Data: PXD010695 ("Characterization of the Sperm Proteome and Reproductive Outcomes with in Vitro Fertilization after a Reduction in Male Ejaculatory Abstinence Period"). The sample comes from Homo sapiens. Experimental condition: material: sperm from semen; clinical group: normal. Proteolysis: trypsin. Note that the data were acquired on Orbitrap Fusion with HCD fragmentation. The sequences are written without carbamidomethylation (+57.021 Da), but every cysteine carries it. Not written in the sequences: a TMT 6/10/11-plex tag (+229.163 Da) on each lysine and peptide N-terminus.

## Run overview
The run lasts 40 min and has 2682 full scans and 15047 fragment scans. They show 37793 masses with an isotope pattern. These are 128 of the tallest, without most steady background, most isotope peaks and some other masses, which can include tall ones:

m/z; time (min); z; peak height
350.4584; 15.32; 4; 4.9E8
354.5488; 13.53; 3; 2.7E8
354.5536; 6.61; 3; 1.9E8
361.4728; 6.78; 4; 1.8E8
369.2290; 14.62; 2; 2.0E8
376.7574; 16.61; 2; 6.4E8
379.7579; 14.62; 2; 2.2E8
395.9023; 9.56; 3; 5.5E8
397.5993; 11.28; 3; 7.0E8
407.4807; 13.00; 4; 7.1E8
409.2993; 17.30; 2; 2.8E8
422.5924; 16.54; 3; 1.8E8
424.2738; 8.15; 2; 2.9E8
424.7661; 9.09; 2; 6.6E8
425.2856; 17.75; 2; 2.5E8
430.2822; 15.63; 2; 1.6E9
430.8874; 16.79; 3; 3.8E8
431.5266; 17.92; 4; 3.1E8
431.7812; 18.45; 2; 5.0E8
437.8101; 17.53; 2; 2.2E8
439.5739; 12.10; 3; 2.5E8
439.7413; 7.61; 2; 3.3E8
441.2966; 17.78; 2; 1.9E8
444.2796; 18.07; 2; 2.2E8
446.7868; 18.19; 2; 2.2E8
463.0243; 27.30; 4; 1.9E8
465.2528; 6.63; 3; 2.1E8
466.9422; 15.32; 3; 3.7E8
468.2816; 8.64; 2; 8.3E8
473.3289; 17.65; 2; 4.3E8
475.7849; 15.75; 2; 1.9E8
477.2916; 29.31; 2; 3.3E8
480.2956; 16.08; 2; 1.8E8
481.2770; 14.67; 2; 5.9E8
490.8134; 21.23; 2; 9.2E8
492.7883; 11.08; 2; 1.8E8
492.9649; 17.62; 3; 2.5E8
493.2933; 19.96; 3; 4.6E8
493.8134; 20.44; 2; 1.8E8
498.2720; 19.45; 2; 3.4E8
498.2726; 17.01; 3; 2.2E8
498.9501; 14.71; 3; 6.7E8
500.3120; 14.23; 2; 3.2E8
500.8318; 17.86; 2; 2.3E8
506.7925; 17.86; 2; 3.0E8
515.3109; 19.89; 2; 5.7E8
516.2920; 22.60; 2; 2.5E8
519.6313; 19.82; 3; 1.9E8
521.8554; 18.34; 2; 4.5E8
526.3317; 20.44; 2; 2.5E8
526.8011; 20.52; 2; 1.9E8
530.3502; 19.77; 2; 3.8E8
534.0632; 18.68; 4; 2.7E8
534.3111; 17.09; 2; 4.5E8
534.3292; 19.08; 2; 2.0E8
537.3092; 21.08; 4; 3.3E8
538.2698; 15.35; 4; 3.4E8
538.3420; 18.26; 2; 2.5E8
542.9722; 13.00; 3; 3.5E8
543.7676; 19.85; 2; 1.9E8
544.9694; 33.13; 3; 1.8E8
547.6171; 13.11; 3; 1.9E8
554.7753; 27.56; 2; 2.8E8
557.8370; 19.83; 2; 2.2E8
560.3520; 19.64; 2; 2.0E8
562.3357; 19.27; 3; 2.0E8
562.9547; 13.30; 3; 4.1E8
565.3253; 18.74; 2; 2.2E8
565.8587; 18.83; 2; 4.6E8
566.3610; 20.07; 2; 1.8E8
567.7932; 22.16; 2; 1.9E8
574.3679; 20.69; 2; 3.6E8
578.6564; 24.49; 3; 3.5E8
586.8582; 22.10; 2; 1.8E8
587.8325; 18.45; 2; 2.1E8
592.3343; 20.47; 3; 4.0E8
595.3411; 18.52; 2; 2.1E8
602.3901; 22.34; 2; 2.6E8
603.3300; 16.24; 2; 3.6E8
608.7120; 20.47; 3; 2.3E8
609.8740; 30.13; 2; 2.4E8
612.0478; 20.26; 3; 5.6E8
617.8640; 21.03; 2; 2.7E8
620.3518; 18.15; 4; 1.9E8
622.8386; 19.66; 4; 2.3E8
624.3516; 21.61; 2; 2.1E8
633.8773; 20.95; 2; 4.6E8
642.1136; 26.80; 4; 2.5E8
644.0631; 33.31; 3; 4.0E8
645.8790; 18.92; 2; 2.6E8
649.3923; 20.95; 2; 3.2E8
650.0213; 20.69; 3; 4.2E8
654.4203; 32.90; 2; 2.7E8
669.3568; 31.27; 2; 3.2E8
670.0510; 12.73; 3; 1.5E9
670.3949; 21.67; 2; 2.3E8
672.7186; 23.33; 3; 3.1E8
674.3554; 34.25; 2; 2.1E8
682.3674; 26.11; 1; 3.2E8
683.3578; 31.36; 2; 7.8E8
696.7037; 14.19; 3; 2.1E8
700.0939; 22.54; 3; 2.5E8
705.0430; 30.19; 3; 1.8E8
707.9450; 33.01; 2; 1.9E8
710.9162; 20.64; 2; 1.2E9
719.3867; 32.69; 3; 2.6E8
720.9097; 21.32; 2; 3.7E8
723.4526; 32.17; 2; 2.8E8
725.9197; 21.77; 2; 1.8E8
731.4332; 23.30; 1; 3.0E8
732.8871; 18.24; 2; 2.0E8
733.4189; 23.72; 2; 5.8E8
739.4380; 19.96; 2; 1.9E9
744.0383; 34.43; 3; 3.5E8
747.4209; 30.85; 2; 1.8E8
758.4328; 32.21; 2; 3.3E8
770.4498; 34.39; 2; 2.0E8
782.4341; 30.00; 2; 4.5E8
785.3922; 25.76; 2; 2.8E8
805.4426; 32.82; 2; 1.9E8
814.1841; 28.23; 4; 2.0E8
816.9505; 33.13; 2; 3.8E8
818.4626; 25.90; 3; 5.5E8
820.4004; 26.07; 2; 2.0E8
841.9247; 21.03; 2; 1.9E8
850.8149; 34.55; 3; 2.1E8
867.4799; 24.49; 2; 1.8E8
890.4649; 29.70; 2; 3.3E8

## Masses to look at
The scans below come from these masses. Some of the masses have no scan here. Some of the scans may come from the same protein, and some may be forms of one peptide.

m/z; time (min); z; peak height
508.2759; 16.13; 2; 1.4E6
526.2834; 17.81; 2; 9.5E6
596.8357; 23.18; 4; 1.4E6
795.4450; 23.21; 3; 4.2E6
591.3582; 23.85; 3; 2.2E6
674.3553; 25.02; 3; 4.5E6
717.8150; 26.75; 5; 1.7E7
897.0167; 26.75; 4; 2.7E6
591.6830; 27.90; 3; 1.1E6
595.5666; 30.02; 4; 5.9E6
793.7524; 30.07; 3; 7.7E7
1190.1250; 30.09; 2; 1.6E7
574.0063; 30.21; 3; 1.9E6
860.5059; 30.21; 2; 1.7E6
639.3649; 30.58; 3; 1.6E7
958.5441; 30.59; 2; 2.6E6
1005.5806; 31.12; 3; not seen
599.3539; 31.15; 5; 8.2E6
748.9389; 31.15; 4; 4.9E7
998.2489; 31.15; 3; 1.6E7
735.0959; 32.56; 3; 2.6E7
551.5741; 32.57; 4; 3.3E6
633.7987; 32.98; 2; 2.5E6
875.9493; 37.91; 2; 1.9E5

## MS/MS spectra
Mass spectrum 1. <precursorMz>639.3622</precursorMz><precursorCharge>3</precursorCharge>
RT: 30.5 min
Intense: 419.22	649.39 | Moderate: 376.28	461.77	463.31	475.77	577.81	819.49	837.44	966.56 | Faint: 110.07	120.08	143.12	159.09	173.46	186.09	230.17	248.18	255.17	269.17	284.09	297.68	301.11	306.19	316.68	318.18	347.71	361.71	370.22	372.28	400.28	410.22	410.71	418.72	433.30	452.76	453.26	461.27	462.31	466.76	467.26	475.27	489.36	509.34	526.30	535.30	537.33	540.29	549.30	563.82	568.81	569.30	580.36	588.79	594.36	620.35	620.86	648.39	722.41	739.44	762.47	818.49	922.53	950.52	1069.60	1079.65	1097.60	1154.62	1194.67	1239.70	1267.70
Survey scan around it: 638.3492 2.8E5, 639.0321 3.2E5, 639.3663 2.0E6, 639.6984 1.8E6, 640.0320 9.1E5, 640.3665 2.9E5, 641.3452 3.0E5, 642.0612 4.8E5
Hits:
- GLHGQDLFGIWSK | 0.99
Source protein: Prostatic acid phosphatase (ACP3, P15309)
Peak assignments: 419.22 is b6++, 649.39 is y3, 463.31 is y2, 819.49 is y5, 577.81 is b9++, 475.77 is b7++, 376.28 is y1, 966.56 is y6, 837.44 is b6, 537.33 is b3, 361.71 is b5++, 1154.62 is b9, 159.09 is immonium W, 549.30 is b8++, 230.17 is intact tag, 762.47 is y4, 400.28 is b2, 120.08 is immonium F, 269.17 is b3++, 950.52 is b7, 316.68 is y3-NH3++, 594.36 is b4, 410.71 is b6-NH3++, 301.11 is int GQD, 297.68 is b4++, 410.22 is b6-H2O++, 1097.60 is b8, 722.41 is b5, 1267.70 is b10, 569.30 is b9-H2O++ M+1, 110.07 is immonium H, 540.29 is b8-H2O++, 509.34 is a3, 568.81 is b9-H2O++, 372.28 is a2, 1079.65 is y7, 1194.67 is y8, 467.26 is b7-NH3++, 475.27 is y6-NH3++, 466.76 is b7-H2O++, 922.53 is a7, 1069.60 is a8, 1239.70 is a10, 186.09 is int GQ, 318.18 is int LFG

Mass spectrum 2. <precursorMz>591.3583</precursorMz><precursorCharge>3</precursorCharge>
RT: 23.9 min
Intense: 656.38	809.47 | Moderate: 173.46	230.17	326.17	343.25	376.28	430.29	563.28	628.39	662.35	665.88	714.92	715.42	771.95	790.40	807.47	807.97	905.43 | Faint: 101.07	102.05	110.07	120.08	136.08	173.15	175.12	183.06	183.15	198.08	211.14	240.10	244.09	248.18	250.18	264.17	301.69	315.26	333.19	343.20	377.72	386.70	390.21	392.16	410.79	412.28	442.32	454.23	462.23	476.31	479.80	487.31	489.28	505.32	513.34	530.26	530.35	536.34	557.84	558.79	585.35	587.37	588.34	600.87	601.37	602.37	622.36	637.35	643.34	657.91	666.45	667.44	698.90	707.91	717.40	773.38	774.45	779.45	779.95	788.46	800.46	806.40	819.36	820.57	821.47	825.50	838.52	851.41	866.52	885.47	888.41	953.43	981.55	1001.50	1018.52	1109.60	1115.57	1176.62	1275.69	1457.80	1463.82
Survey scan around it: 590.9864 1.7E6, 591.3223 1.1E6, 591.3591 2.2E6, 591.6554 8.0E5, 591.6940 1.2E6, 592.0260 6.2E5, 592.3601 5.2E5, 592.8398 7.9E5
Hits:
- LVSEYMSKK | 0.90
Source protein: Alcohol dehydrogenase class-3 (ADH5, P11766)
Peak assignments: 230.17 is intact tag, 715.42 is y8++, 376.28 is y1, 343.25 is b1, 665.88 is y7++, 557.84 is y5++, 442.32 is b2, 315.26 is a1, 136.08 is immonium Y, 585.35 is p-H2O+++, 821.47 is b5, 410.79 is y3++, 698.90 is b8++, 102.05 is immonium E, 820.57 is y3, 622.36 is y6++, 476.31 is y4++
Another precursor seems to contribute: ISPEPLDQVTESAR (3+, m/z 590.99): 175.12 is y1, 333.19 is y3, 430.29 is b2, 462.23 is y4, 563.28 is y5, 656.38 is b4, 662.35 is y6, 790.40 is y7, 866.52 is b6, 905.43 is y8, 981.55 is b7, 1018.52 is y9, 1109.60 is b8, 1115.57 is y10

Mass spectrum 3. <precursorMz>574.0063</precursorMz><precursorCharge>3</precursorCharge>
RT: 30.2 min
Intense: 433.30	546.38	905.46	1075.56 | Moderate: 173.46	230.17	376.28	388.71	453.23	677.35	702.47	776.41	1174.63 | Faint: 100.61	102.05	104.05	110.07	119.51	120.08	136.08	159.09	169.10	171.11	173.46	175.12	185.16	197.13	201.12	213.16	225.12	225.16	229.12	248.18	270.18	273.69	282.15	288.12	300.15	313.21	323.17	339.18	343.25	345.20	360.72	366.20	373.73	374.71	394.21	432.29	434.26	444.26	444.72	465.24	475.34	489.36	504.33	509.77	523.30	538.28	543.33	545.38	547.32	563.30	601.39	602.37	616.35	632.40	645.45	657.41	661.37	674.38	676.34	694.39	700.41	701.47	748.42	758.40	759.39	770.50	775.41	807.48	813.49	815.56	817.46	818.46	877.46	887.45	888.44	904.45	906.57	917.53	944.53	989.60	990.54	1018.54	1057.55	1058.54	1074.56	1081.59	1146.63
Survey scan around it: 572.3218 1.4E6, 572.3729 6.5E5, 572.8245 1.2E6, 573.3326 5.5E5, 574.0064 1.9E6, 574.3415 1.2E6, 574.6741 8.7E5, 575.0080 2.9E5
Hits:
- GFENVELGVIGK | 0.99
Source protein: Protein FAM177A1 (FAM177A1, Q8N128)
Peak assignments: 433.30 is y2, 546.38 is y3, 905.46 is b6, 1075.56 is b8, 677.35 is b4, 776.41 is b5, 702.47 is y5, 376.28 is y1, 1174.63 is b9, 230.17 is intact tag, 645.45 is y4, 1018.54 is b7, 563.30 is b3, 815.56 is y6, 102.05 is immonium E, 229.12 is int VE, 748.42 is a5, 120.08 is immonium F, 201.12 is int VE-CO, 877.46 is a6, 434.26 is b2, 185.16 is int VI-CO, 273.69 is y3++, 171.11 is int LG, 1146.63 is a9, 887.45 is b6-H2O, 300.15 is int ELG, 1058.54 is b8-NH3, 270.18 is int LGV, 990.54 is a7, 1057.55 is b8-H2O, 213.16 is int VI, 759.39 is b5-NH3, 758.40 is b5-H2O

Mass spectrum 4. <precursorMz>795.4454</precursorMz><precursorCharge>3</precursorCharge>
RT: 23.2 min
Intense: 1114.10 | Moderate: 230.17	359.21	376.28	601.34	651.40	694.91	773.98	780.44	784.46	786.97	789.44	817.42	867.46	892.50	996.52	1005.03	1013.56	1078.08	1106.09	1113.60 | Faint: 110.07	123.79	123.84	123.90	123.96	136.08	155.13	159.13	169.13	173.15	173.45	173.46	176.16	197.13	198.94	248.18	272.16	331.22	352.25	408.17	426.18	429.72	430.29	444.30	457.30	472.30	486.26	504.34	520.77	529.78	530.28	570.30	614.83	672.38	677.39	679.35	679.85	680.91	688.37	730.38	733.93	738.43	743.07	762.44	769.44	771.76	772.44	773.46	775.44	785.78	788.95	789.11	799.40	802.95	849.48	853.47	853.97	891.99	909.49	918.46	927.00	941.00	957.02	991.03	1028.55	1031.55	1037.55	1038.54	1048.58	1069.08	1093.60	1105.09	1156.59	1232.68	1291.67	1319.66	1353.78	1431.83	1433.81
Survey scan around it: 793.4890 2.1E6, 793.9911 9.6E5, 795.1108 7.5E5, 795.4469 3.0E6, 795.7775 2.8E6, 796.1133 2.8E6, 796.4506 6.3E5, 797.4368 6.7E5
Hits:
- ELESETLKSEEFQK | 0.99
Source protein: Prostatic acid phosphatase (ACP3, P15309)
Peak assignments: 230.17 is intact tag, 376.28 is y1, 789.44 is p-H2O+++, 1013.56 is y13++, 359.21 is b1, 996.52 is y6, 694.91 is b8++, 892.50 is y11++, 601.34 is b3, 780.44 is y4, 867.46 is b11++, 1005.03 is b13++, 784.46 is y9++, 651.40 is y3, 817.42 is b5, 957.02 is y12++, 802.95 is b10++, 472.30 is b2, 504.34 is y2, 1031.55 is b7, 677.39 is y7++, 331.22 is a1, 738.43 is b9++, 941.00 is b12++, 909.49 is y5, 918.46 is b6, 733.93 is y8++, 688.37 is b4, 1353.78 is y7, 444.30 is a2, 799.40 is b5-H2O

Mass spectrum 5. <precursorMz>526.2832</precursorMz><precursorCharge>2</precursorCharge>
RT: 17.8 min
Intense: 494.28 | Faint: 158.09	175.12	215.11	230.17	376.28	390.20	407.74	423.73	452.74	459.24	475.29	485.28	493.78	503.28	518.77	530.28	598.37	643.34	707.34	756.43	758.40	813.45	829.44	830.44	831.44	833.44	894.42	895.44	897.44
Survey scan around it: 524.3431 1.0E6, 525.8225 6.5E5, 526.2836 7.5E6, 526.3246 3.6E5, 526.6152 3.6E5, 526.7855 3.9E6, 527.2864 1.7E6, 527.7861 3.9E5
Hits:
- CLM[Oxidation]GLGR | 0.90
Source protein: Beta-defensin 129 (DEFB129, Q9H1M3)
Peak assignments: 494.28 is p-CH4SO++, 230.17 is intact tag, 175.12 is y1, 643.34 is b4-CH4SO, 756.43 is b5-CH4SO, 215.11 is y2-NH3, 475.29 is a2, 390.20 is b1, 707.34 is b4, 485.28 is b2-H2O, 503.28 is b2, 158.09 is y1-NH3, 813.45 is b6-CH4SO, 598.37 is y6-CH4SO

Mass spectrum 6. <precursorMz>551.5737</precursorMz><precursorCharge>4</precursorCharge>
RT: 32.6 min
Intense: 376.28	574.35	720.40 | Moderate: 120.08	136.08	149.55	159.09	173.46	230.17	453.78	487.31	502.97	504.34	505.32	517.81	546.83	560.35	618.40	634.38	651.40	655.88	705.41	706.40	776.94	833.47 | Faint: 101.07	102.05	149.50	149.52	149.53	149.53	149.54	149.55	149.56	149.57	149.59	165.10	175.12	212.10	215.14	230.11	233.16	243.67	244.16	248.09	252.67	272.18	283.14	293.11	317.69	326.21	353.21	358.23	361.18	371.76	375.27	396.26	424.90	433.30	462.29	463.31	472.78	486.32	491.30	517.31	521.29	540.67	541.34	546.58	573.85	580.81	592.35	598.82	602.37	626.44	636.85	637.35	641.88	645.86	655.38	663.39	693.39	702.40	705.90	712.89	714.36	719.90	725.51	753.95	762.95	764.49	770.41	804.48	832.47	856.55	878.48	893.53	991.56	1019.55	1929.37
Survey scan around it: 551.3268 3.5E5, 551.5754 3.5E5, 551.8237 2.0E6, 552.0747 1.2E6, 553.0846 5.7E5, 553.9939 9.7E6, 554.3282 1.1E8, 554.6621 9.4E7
Hits:
- GFKDQIYEIFQK | 0.99
Source protein: Eukaryotic initiation factor 4A-II (EIF4A2, Q14240)
Peak assignments: 720.40 is b8++, 376.28 is y1, 574.35 is b6++, 517.81 is b5++, 651.40 is y3, 504.34 is y2, 120.08 is immonium F, 655.88 is b7++, 136.08 is immonium Y, 776.94 is b9++, 453.78 is b4++, 487.31 is y2-NH3, 634.38 is y3-NH3, 230.17 is intact tag, 326.21 is y3++, 764.49 is y4, 102.05 is immonium E, 244.16 is y2-NH3++, 293.11 is int YE, 893.53 is y5, 101.07 is immonium Q, 317.69 is y3-NH3++, 396.26 is b3++, 486.32 is y2-H2O, 252.67 is y2++

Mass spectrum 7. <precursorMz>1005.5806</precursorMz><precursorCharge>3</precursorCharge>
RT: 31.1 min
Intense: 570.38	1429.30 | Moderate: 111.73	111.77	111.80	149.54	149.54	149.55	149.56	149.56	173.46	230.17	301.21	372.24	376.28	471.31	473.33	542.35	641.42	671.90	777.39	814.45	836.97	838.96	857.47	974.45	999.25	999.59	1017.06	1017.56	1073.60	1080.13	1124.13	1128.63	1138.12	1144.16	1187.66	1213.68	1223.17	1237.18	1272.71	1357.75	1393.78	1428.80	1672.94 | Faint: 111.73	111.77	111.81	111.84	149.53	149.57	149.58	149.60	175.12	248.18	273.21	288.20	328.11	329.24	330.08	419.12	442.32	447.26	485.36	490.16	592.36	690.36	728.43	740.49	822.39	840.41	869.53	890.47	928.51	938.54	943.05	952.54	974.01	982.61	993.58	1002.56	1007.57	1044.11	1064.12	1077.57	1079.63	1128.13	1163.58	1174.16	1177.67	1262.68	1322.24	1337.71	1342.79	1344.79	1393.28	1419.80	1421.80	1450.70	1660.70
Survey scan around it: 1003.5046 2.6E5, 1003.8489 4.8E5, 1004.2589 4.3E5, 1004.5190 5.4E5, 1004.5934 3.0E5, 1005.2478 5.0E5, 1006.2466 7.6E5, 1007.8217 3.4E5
Hits:
- AAVAWEAGKPLSIEEIEVAPPK plus a sodium ion in place of a proton (+21.982 Da), site not determined | 0.90
Source protein: Alcohol dehydrogenase class-3 (ADH5, P11766)
Peak assignments: 570.38 is y3, 1138.12 is b17++, 230.17 is intact tag, 1223.17 is b19++, 376.28 is y1, 1187.66 is b18++, 473.33 is y2, 372.24 is b2, 1017.56 is b15++ M+1, 641.42 is y4, 471.31 is b3, 671.90 is b9++, 1272.71 is y19++, 1672.94 is y13, 1017.06 is b15++, 542.35 is b4, 301.21 is b1, 857.47 is b6, 1073.60 is b16++, 1237.18 is y18++, 1144.16 is y17++, 1357.75 is y21++, 836.97 is y13++, 952.54 is b14++, 869.53 is y6, 740.49 is y5, 728.43 is b5, 273.21 is a1, 928.51 is b7, 1342.79 is b9, 1044.11 is y15++, 982.61 is y7, 1322.24 is y20++, 1079.63 is y16++, 1262.68 is y9

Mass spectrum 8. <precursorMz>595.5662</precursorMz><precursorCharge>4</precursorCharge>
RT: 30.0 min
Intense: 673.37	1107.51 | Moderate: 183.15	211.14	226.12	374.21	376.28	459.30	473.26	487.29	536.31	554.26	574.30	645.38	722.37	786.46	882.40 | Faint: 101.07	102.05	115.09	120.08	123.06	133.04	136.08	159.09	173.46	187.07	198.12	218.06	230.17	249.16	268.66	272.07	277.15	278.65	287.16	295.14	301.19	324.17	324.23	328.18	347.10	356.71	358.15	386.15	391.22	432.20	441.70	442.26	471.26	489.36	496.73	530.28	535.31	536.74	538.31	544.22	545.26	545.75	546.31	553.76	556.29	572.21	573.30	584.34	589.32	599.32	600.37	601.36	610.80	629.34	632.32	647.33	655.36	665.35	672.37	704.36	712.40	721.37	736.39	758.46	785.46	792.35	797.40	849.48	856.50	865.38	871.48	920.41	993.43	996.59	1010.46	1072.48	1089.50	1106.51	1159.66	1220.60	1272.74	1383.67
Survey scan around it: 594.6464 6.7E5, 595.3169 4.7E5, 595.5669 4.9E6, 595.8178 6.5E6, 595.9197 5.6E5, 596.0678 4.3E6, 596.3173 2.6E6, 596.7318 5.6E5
Hits:
- AGDTVIPLYIPQCGECK | 0.99
Source protein: Alcohol dehydrogenase class-3 (ADH5, P11766)
Peak assignments: 673.37 is b5, 1107.51 is y7, 374.21 is int PLY, 574.30 is b4, 786.46 is b6, 536.31 is y2, 211.14 is int IP, 554.26 is y7++, 645.38 is a5, 722.37 is y4, 882.40 is y5, 376.28 is y1, 487.29 is int IPLY, 473.26 is b3, 183.15 is int IP-CO, 226.12 is int PQ, 556.29 is b4-H2O, 665.35 is y3, 133.04 is immonium C(cam), 268.66 is y2++, 136.08 is immonium Y, 249.16 is int LY-CO, 230.17 is intact tag, 386.15 is int PQC, 758.46 is a6, 655.36 is b5-H2O, 572.21 is int PQCGE, 545.75 is y7-NH3++, 347.10 is int CGE, 996.59 is b8, 1010.46 is y6, 441.70 is y5++, 993.43 is y6-NH3, 1220.60 is y8, 584.34 is int PLYIP, 277.15 is int LY, 610.80 is y8++, 712.40 is int PLYIPQ, 496.73 is y6-H2O++, 198.12 is int PQ-CO, 1159.66 is b9, 1089.50 is y7-H2O, 647.33 is y3-H2O, 704.36 is y4-H2O, 797.40 is y11++, 1383.67 is y9, 546.31 is a4, 101.07 is immonium Q, 187.07 is int GE, 218.06 is int CG, 865.38 is y5-NH3, 1272.74 is b10, 545.26 is y7-H2O++, 324.23 is int IPL, 324.17 is y3-H2O++, 102.05 is immonium E

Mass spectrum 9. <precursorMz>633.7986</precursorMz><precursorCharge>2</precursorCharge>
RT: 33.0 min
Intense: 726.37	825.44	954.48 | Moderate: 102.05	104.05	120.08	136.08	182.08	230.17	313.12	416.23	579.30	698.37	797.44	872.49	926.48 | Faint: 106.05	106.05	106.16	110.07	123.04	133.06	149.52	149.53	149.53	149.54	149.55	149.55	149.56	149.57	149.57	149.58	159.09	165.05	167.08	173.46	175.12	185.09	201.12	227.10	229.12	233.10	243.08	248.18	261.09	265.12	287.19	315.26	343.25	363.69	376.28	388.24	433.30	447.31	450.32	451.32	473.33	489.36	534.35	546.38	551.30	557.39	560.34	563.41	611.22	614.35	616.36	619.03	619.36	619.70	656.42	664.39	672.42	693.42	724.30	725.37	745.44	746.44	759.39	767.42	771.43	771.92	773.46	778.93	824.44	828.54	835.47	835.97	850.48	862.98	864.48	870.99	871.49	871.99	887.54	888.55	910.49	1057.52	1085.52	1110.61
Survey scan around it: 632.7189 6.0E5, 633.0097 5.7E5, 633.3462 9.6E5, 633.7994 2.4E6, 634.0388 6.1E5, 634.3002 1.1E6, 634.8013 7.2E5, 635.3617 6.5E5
Hits:
- GEYFVEMY | 0.99
Source protein: Prostatic acid phosphatase (ACP3, P15309)
Peak assignments: 726.37 is b4, 954.48 is b6, 825.44 is b5, 579.30 is b3, 104.05 is immonium M, 182.08 is y1, 698.37 is a4, 120.08 is immonium F, 136.08 is immonium Y, 926.48 is a6, 416.23 is b2, 230.17 is intact tag, 313.12 is y2, 102.05 is immonium E, 797.44 is a5, 551.30 is a3, 233.10 is int EM-CO, 229.12 is int VE, 1085.52 is b7, 261.09 is int EM, 388.24 is a2, 287.19 is b1, 201.12 is int VE-CO, 243.08 is int EM-H2O, 1057.52 is a7

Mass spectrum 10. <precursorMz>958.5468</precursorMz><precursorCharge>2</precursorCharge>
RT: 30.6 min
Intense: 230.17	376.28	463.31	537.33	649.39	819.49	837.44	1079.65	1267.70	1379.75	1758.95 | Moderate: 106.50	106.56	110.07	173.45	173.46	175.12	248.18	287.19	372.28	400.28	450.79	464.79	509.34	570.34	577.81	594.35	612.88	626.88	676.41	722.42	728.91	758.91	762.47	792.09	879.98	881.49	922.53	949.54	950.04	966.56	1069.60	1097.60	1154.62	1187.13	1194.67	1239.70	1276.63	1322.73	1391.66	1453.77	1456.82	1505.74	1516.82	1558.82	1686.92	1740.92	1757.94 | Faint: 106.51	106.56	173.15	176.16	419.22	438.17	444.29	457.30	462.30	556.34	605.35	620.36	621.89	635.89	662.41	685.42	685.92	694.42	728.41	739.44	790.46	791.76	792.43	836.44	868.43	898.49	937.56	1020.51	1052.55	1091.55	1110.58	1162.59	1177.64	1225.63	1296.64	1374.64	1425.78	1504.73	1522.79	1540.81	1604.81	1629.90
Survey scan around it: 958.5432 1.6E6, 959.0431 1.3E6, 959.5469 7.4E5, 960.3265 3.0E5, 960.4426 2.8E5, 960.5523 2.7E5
The same neutral mass as scan 1, at another charge and at about the same time. Shared peaks include scan 1's y1, y2, y3, y4, y5, y6, y7 and y8.
Hits:
- GLHGQDLFGIWSK | 0.99
Source protein: Prostatic acid phosphatase (ACP3, P15309)
Peak assignments: 837.44 is b6, 230.17 is intact tag, 1379.75 is y10, 649.39 is y3, 1079.65 is y7, 819.49 is y5, 463.31 is y2, 1267.70 is b10, 376.28 is y1, 537.33 is b3, 400.28 is b2, 966.56 is y6, 950.04 is p-NH3++, 1097.60 is b8, 1154.62 is b9, 372.28 is a2, 949.54 is p-H2O++, 509.34 is a3, 287.19 is b1, 1194.67 is y8, 594.35 is b4, 722.42 is b5, 1516.82 is y11, 758.91 is y11++, 577.81 is b9++, 1239.70 is a10, 1453.77 is b11, 1069.60 is a8, 762.47 is y4, 1322.73 is y9, 110.07 is immonium H, 1540.81 is b12, 1425.78 is a11, 694.42 is a5, 1522.79 is b12-H2O, 438.17 is int HGQD, 1629.90 is y12, 419.22 is b6++, 1177.64 is y8-NH3

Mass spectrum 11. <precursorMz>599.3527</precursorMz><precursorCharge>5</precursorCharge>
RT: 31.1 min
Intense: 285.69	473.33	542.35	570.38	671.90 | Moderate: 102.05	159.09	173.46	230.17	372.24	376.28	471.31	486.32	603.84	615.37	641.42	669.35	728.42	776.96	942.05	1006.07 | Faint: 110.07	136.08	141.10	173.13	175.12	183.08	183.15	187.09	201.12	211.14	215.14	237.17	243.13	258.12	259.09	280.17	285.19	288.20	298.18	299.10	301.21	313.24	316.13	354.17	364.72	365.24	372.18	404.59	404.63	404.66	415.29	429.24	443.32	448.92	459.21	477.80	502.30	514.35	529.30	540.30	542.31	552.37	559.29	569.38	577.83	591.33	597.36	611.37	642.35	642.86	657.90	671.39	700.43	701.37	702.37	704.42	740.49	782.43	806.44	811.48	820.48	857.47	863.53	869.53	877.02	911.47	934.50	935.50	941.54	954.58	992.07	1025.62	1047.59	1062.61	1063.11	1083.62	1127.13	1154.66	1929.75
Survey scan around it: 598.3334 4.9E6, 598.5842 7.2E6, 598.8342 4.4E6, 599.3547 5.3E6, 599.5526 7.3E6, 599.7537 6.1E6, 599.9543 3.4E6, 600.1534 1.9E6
Compared with scan 7, the neutral mass is about 21.99 Da lighter. Shared peaks include that scan's b6, b9++, y1, y2, y3, y4, y5 and y6. Shifted by that mass, divided by the ion's charge: scan 7's b14++ to 941.54, b15++ to 1006.07, b16++ to 1062.61, b17++ to 1127.13.
Hits:
- AAVAWEAGKPLSIEEIEVAPPK | 0.99
Source protein: Alcohol dehydrogenase class-3 (ADH5, P11766)
Peak assignments: 570.38 is y3, 473.33 is y2, 542.35 is b4, 671.90 is b9++, 285.69 is y3++, 376.28 is y1, 159.09 is immonium W, 471.31 is b3, 728.42 is b5, 1006.07 is b15++, 641.42 is y4, 230.17 is intact tag, 486.32 is int AGK, 102.05 is immonium E, 372.24 is b2, 669.35 is int PLSIEE, 776.96 is b11++, 942.05 is b14++ M+1, 615.37 is int EAGK, 237.17 is y2++, 857.47 is b6, 415.29 is int GK, 1127.13 is b17++, 820.48 is b12++, 941.54 is b14++, 298.18 is int PLS, 877.02 is b13++, 243.13 is int IE, 740.49 is y5, 540.30 is int PLSIE, 1063.11 is b16++ M+1, 215.14 is int IE-CO, 280.17 is int PLS-H2O, 316.13 is int WE, 211.14 is int PL, 869.53 is y6, 811.48 is b12-H2O++, 459.21 is int SIEE, 354.17 is int IEE-H2O, 259.09 is int EE, 301.21 is b1, 258.12 is int AW, 552.37 is y3-H2O, 201.12 is int LS, 1062.61 is b16++, 173.13 is int LS-CO, 514.35 is a4, 443.32 is a3, 372.18 is int IEE, 700.43 is a5, 183.15 is int PL-CO

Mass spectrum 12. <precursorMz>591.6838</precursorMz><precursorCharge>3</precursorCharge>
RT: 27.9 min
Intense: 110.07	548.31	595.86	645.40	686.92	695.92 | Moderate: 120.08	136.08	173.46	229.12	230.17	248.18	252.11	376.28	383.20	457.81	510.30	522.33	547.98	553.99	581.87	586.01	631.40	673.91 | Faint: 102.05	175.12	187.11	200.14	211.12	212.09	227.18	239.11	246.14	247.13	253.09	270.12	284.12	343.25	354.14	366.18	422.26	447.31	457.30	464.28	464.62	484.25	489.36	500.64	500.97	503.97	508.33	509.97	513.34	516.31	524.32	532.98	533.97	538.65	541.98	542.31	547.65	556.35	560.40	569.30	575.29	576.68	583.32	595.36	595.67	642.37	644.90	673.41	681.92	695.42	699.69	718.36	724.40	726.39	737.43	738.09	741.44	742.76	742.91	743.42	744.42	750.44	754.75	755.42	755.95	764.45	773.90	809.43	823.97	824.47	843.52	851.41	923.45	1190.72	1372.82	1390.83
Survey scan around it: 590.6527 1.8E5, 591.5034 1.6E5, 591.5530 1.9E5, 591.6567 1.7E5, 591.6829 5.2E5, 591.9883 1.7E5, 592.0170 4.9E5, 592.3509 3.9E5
Hits:
- IKVDEFVTHNL | 0.99
Source protein: Alcohol dehydrogenase class-3 (ADH5, P11766)
Peak assignments: 110.07 is immonium H, 695.92 is b8++, 645.40 is b7++, 595.86 is b6++, 686.92 is b8-H2O++, 522.33 is b5++, 457.81 is b4++, 230.17 is intact tag, 120.08 is immonium F, 383.20 is y3, 229.12 is y2-NH3, 586.01 is p-NH3+++, 252.11 is int HN, 246.14 is y2, 239.11 is int TH, 764.45 is b9++, 1390.83 is b8, 343.25 is b1, 1190.72 is b6, 484.25 is y4, 211.12 is int TH-CO, 102.05 is immonium E, 583.32 is y5, 1372.82 is b8-H2O, 366.18 is y3-NH3

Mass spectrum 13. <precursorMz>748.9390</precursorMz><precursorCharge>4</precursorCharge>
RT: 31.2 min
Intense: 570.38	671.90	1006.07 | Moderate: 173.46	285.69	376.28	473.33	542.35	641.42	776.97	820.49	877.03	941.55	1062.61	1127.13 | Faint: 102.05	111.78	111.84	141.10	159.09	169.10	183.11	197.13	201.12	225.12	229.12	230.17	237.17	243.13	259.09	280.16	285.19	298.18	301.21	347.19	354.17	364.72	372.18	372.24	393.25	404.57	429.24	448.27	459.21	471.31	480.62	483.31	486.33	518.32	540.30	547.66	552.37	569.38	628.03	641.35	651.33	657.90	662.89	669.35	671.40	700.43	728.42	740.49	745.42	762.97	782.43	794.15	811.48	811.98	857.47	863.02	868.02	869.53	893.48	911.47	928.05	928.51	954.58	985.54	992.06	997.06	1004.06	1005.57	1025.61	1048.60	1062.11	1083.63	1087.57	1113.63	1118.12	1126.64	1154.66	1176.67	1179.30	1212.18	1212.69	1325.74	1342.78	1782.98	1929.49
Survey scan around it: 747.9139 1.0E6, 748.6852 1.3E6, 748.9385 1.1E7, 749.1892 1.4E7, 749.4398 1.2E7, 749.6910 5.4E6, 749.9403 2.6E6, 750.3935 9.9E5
The same neutral mass as scan 11, at another charge and at about the same time. Recurring here: that scan's y1, y2, y2++, y3, y3++, y4, y5 and y6.
Hits:
- AAVAWEAGKPLSIEEIEVAPPK | 0.99
Source protein: Alcohol dehydrogenase class-3 (ADH5, P11766)
Peak assignments: 570.38 is y3, 671.90 is b9++, 1006.07 is b15++, 473.33 is y2, 285.69 is y3++, 376.28 is y1, 1127.13 is b17++, 641.42 is y4, 941.55 is b14++, 820.49 is b12++, 776.97 is b11++, 542.35 is b4, 877.03 is b13++, 1062.61 is b16++, 669.35 is int PLSIEE, 857.47 is b6, 230.17 is intact tag, 471.31 is b3, 869.53 is y6, 237.17 is y2++, 102.05 is immonium E, 552.37 is y3-H2O, 540.30 is int PLSIE, 868.02 is b13-H2O++, 1212.69 is b19++ M+1, 740.49 is y5, 259.09 is int EE, 159.09 is immonium W, 243.13 is int IE, 1176.67 is b18++, 928.51 is b7, 1342.78 is b9, 201.12 is int LS, 811.98 is b12-H2O++ M+1, 372.18 is int IEE, 811.48 is b12-H2O++, 298.18 is int PLS, 141.10 is int AP-CO, 1212.18 is b19++, 169.10 is int AP, 1118.12 is b17-H2O++, 229.12 is int EV, 459.21 is int SIEE, 354.17 is int IEE-H2O, 662.89 is b9-H2O++, 301.21 is b1, 225.12 is int IE-H2O, 985.54 is b8, 280.16 is int PLS-H2O, 997.06 is b15-H2O++, 372.24 is b2, 486.33 is int AGK, 183.11 is int LS-H2O

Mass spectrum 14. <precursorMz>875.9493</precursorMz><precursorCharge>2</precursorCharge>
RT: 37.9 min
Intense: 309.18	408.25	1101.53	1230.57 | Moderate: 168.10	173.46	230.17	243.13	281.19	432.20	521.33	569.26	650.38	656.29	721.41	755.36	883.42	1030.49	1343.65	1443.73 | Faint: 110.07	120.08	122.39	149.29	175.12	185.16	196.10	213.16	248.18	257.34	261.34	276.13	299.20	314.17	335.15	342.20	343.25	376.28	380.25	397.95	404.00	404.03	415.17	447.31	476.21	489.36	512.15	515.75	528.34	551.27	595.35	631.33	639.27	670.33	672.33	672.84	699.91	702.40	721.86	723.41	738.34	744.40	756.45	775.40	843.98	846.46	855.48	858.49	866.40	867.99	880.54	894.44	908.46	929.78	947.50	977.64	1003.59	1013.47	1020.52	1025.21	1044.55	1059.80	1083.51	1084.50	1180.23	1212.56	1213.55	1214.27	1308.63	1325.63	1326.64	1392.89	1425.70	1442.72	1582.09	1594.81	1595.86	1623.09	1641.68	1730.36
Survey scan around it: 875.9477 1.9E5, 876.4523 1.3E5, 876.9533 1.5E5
Hits: no peptide assigned

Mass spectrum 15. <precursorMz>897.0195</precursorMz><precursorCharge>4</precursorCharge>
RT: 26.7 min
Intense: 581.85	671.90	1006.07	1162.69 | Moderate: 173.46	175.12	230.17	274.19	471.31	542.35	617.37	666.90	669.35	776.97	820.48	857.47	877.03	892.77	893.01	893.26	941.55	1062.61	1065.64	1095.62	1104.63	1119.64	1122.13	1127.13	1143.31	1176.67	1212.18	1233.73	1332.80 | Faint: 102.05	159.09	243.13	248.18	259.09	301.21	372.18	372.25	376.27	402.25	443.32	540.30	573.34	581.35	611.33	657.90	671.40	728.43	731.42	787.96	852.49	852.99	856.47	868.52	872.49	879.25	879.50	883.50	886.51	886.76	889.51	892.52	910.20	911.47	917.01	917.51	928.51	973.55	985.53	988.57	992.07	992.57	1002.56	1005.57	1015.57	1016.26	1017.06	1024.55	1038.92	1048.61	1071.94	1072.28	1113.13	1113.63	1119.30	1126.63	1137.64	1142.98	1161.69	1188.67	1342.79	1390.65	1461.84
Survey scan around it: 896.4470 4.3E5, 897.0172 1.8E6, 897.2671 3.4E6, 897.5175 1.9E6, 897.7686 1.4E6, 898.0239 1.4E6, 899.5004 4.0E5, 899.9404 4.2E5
Against scan 11, this peptide measures about 592.32 Da heavier. Shared peaks include scan 11's b9++, b11++, b12++, b13++, b14++, b15++, b16++ and b17++. Shifted by that mass, divided by the ion's charge: that scan's y2 to 1065.64 (y7 here), y3 to 1162.69 (y8 here), y3++ to 581.85 (y8++ here), y4 to 1233.73 (y9 here), y5 to 1332.80 (y10 here).
Hits:
- AAVAWEAGKPLSIEEIEVAPPKAHEVR | 0.99
Source protein: Alcohol dehydrogenase class-3 (ADH5, P11766)
Peak assignments: 671.90 is b9++, 1162.69 is y8, 581.85 is y8++, 1006.07 is b15++, 1127.13 is b17++, 1122.13 is y18++, 1233.73 is y9, 1212.18 is b19++, 893.01 is p-NH3++++ M+1, 230.17 is intact tag, 274.19 is y2, 857.47 is b6, 941.55 is b14++, 1176.67 is b18++, 542.35 is b4, 1062.61 is b16++, 617.37 is y9++, 776.97 is b11++, 471.31 is b3, 893.26 is p-NH3++++ M+2, 820.48 is b12++, 1104.63 is b25+++, 175.12 is y1, 1065.64 is y7, 666.90 is y10++, 892.77 is p-NH3++++, 669.35 is int PLSIEE, 1332.80 is y10, 877.03 is b13++, 1095.62 is y26+++, 372.25 is b2, 910.20 is y21+++, 728.43 is b5, 301.21 is b1, 657.90 is y10-H2O++, 1461.84 is y11, 1137.64 is b26+++, 731.42 is y11++, 540.30 is int PLSIE, 889.51 is int PPKAHE, 787.96 is y12++, 892.52 is p-H2O++++, 928.51 is b7, 1072.28 is y25+++ M+1, 611.33 is y5, 1038.92 is y24+++, 1113.63 is y18-NH3++, 1017.06 is y16++, 886.51 is y20+++, 243.13 is int IE, 159.09 is immonium W, 917.51 is y14++ M+1, 852.99 is y13++ M+1, 973.55 is y15++, 443.32 is a3, 573.34 is y8-NH3++, 1342.79 is b9, 985.53 is b8, 852.49 is y13++, 917.01 is y14++, 372.18 is int IEE, 1113.13 is y18-H2O++, 102.05 is immonium E, 1048.61 is y7-NH3, 259.09 is int EE, 1071.94 is y25+++

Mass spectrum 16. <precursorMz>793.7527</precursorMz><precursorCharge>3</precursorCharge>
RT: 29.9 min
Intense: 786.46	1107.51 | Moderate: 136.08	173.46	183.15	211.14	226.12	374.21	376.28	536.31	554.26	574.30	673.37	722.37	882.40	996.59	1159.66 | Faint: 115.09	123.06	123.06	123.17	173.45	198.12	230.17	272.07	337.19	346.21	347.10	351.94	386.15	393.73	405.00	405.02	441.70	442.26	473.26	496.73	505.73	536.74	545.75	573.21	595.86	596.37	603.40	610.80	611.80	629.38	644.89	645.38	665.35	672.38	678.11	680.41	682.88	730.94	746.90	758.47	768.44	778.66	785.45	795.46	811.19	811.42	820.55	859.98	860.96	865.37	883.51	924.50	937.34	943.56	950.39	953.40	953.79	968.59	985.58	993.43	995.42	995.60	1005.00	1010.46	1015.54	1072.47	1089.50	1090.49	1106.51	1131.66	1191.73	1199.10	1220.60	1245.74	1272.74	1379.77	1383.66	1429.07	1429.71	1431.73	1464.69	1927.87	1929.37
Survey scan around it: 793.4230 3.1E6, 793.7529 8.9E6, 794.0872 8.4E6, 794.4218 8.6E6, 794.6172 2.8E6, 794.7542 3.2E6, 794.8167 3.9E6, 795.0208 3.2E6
Same neutral mass as scan 8, at another charge and at about the same time. Shared peaks include that scan's y5, y5++, y6, y7, y7++, y8, y8++ and y9.
Hits:
- AGDTVIPLYIPQCGECK | 0.99
Source protein: Alcohol dehydrogenase class-3 (ADH5, P11766)
Peak assignments: 786.46 is b6, 1107.51 is y7, 673.37 is b5, 996.59 is b8, 882.40 is y5, 554.26 is y7++, 1159.66 is b9, 211.14 is int IP, 722.37 is y4, 136.08 is immonium Y, 374.21 is int PLY, 226.12 is int PQ, 536.31 is y2, 183.15 is int IP-CO, 574.30 is b4, 376.28 is y1, 1272.74 is b10, 230.17 is intact tag, 473.26 is b3, 1131.66 is a9, 645.38 is a5, 993.43 is y6-NH3, 968.59 is a8, 1220.60 is y8, 1010.46 is y6, 545.75 is y7-NH3++, 386.15 is int PQC, 496.73 is y6-H2O++, 198.12 is int PQ-CO, 883.51 is b7, 665.35 is y3, 865.37 is y5-NH3, 505.73 is y6++, 441.70 is y5++, 1090.49 is y7-NH3, 1089.50 is y7-H2O, 768.44 is b6-H2O, 1383.66 is y9, 610.80 is y8++

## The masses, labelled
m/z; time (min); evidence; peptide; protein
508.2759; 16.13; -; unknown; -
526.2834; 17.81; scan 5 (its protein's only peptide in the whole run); CLM[Oxidation]GLGR; DEFB129 (rests on one peptide)
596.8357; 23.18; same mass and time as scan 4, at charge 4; ELESETLKSEEFQK; ACP3
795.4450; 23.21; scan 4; ELESETLKSEEFQK; ACP3
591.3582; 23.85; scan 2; LVSEYMSKK; ADH5
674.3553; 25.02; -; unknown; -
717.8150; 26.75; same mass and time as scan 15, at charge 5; AAVAWEAGKPLSIEEIEVAPPKAHEVR; ADH5
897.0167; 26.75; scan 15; AAVAWEAGKPLSIEEIEVAPPKAHEVR; ADH5
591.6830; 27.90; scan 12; IKVDEFVTHNL; ADH5
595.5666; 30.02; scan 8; AGDTVIPLYIPQCGECK; ADH5
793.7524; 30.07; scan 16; AGDTVIPLYIPQCGECK; ADH5
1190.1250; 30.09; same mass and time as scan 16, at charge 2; AGDTVIPLYIPQCGECK; ADH5
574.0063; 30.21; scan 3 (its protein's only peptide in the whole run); GFENVELGVIGK; FAM177A1 (rests on one peptide)
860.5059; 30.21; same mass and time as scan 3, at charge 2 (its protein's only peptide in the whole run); GFENVELGVIGK; FAM177A1 (rests on one peptide)
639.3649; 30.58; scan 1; GLHGQDLFGIWSK; ACP3
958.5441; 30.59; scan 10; GLHGQDLFGIWSK; ACP3
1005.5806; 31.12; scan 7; AAVAWEAGKPLSIEEIEVAPPK and a sodium ion in place of a proton (+21.982 Da), position not fixed by the fragments; ADH5
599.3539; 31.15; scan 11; AAVAWEAGKPLSIEEIEVAPPK; ADH5
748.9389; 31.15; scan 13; AAVAWEAGKPLSIEEIEVAPPK; ADH5
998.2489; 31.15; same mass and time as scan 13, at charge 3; AAVAWEAGKPLSIEEIEVAPPK; ADH5
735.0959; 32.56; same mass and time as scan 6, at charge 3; GFKDQIYEIFQK; EIF4A2
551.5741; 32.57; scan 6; GFKDQIYEIFQK; EIF4A2
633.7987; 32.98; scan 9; GEYFVEMY; ACP3
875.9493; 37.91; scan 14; unknown; -

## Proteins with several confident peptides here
- Scans 1, 4, 9 and 10: 3 peptides of Prostatic acid phosphatase (ACP3, P15309). These scans cover residues 166-179, 196-208 and 323-330 of its 386 residues.
- Scans 2, 7, 8, 11, 12, 13, 15 and 16: 5 peptides of Alcohol dehydrogenase class-3 (ADH5, P11766). These scans cover residues 10-36, 85-101 and 331-350 of its 374 residues.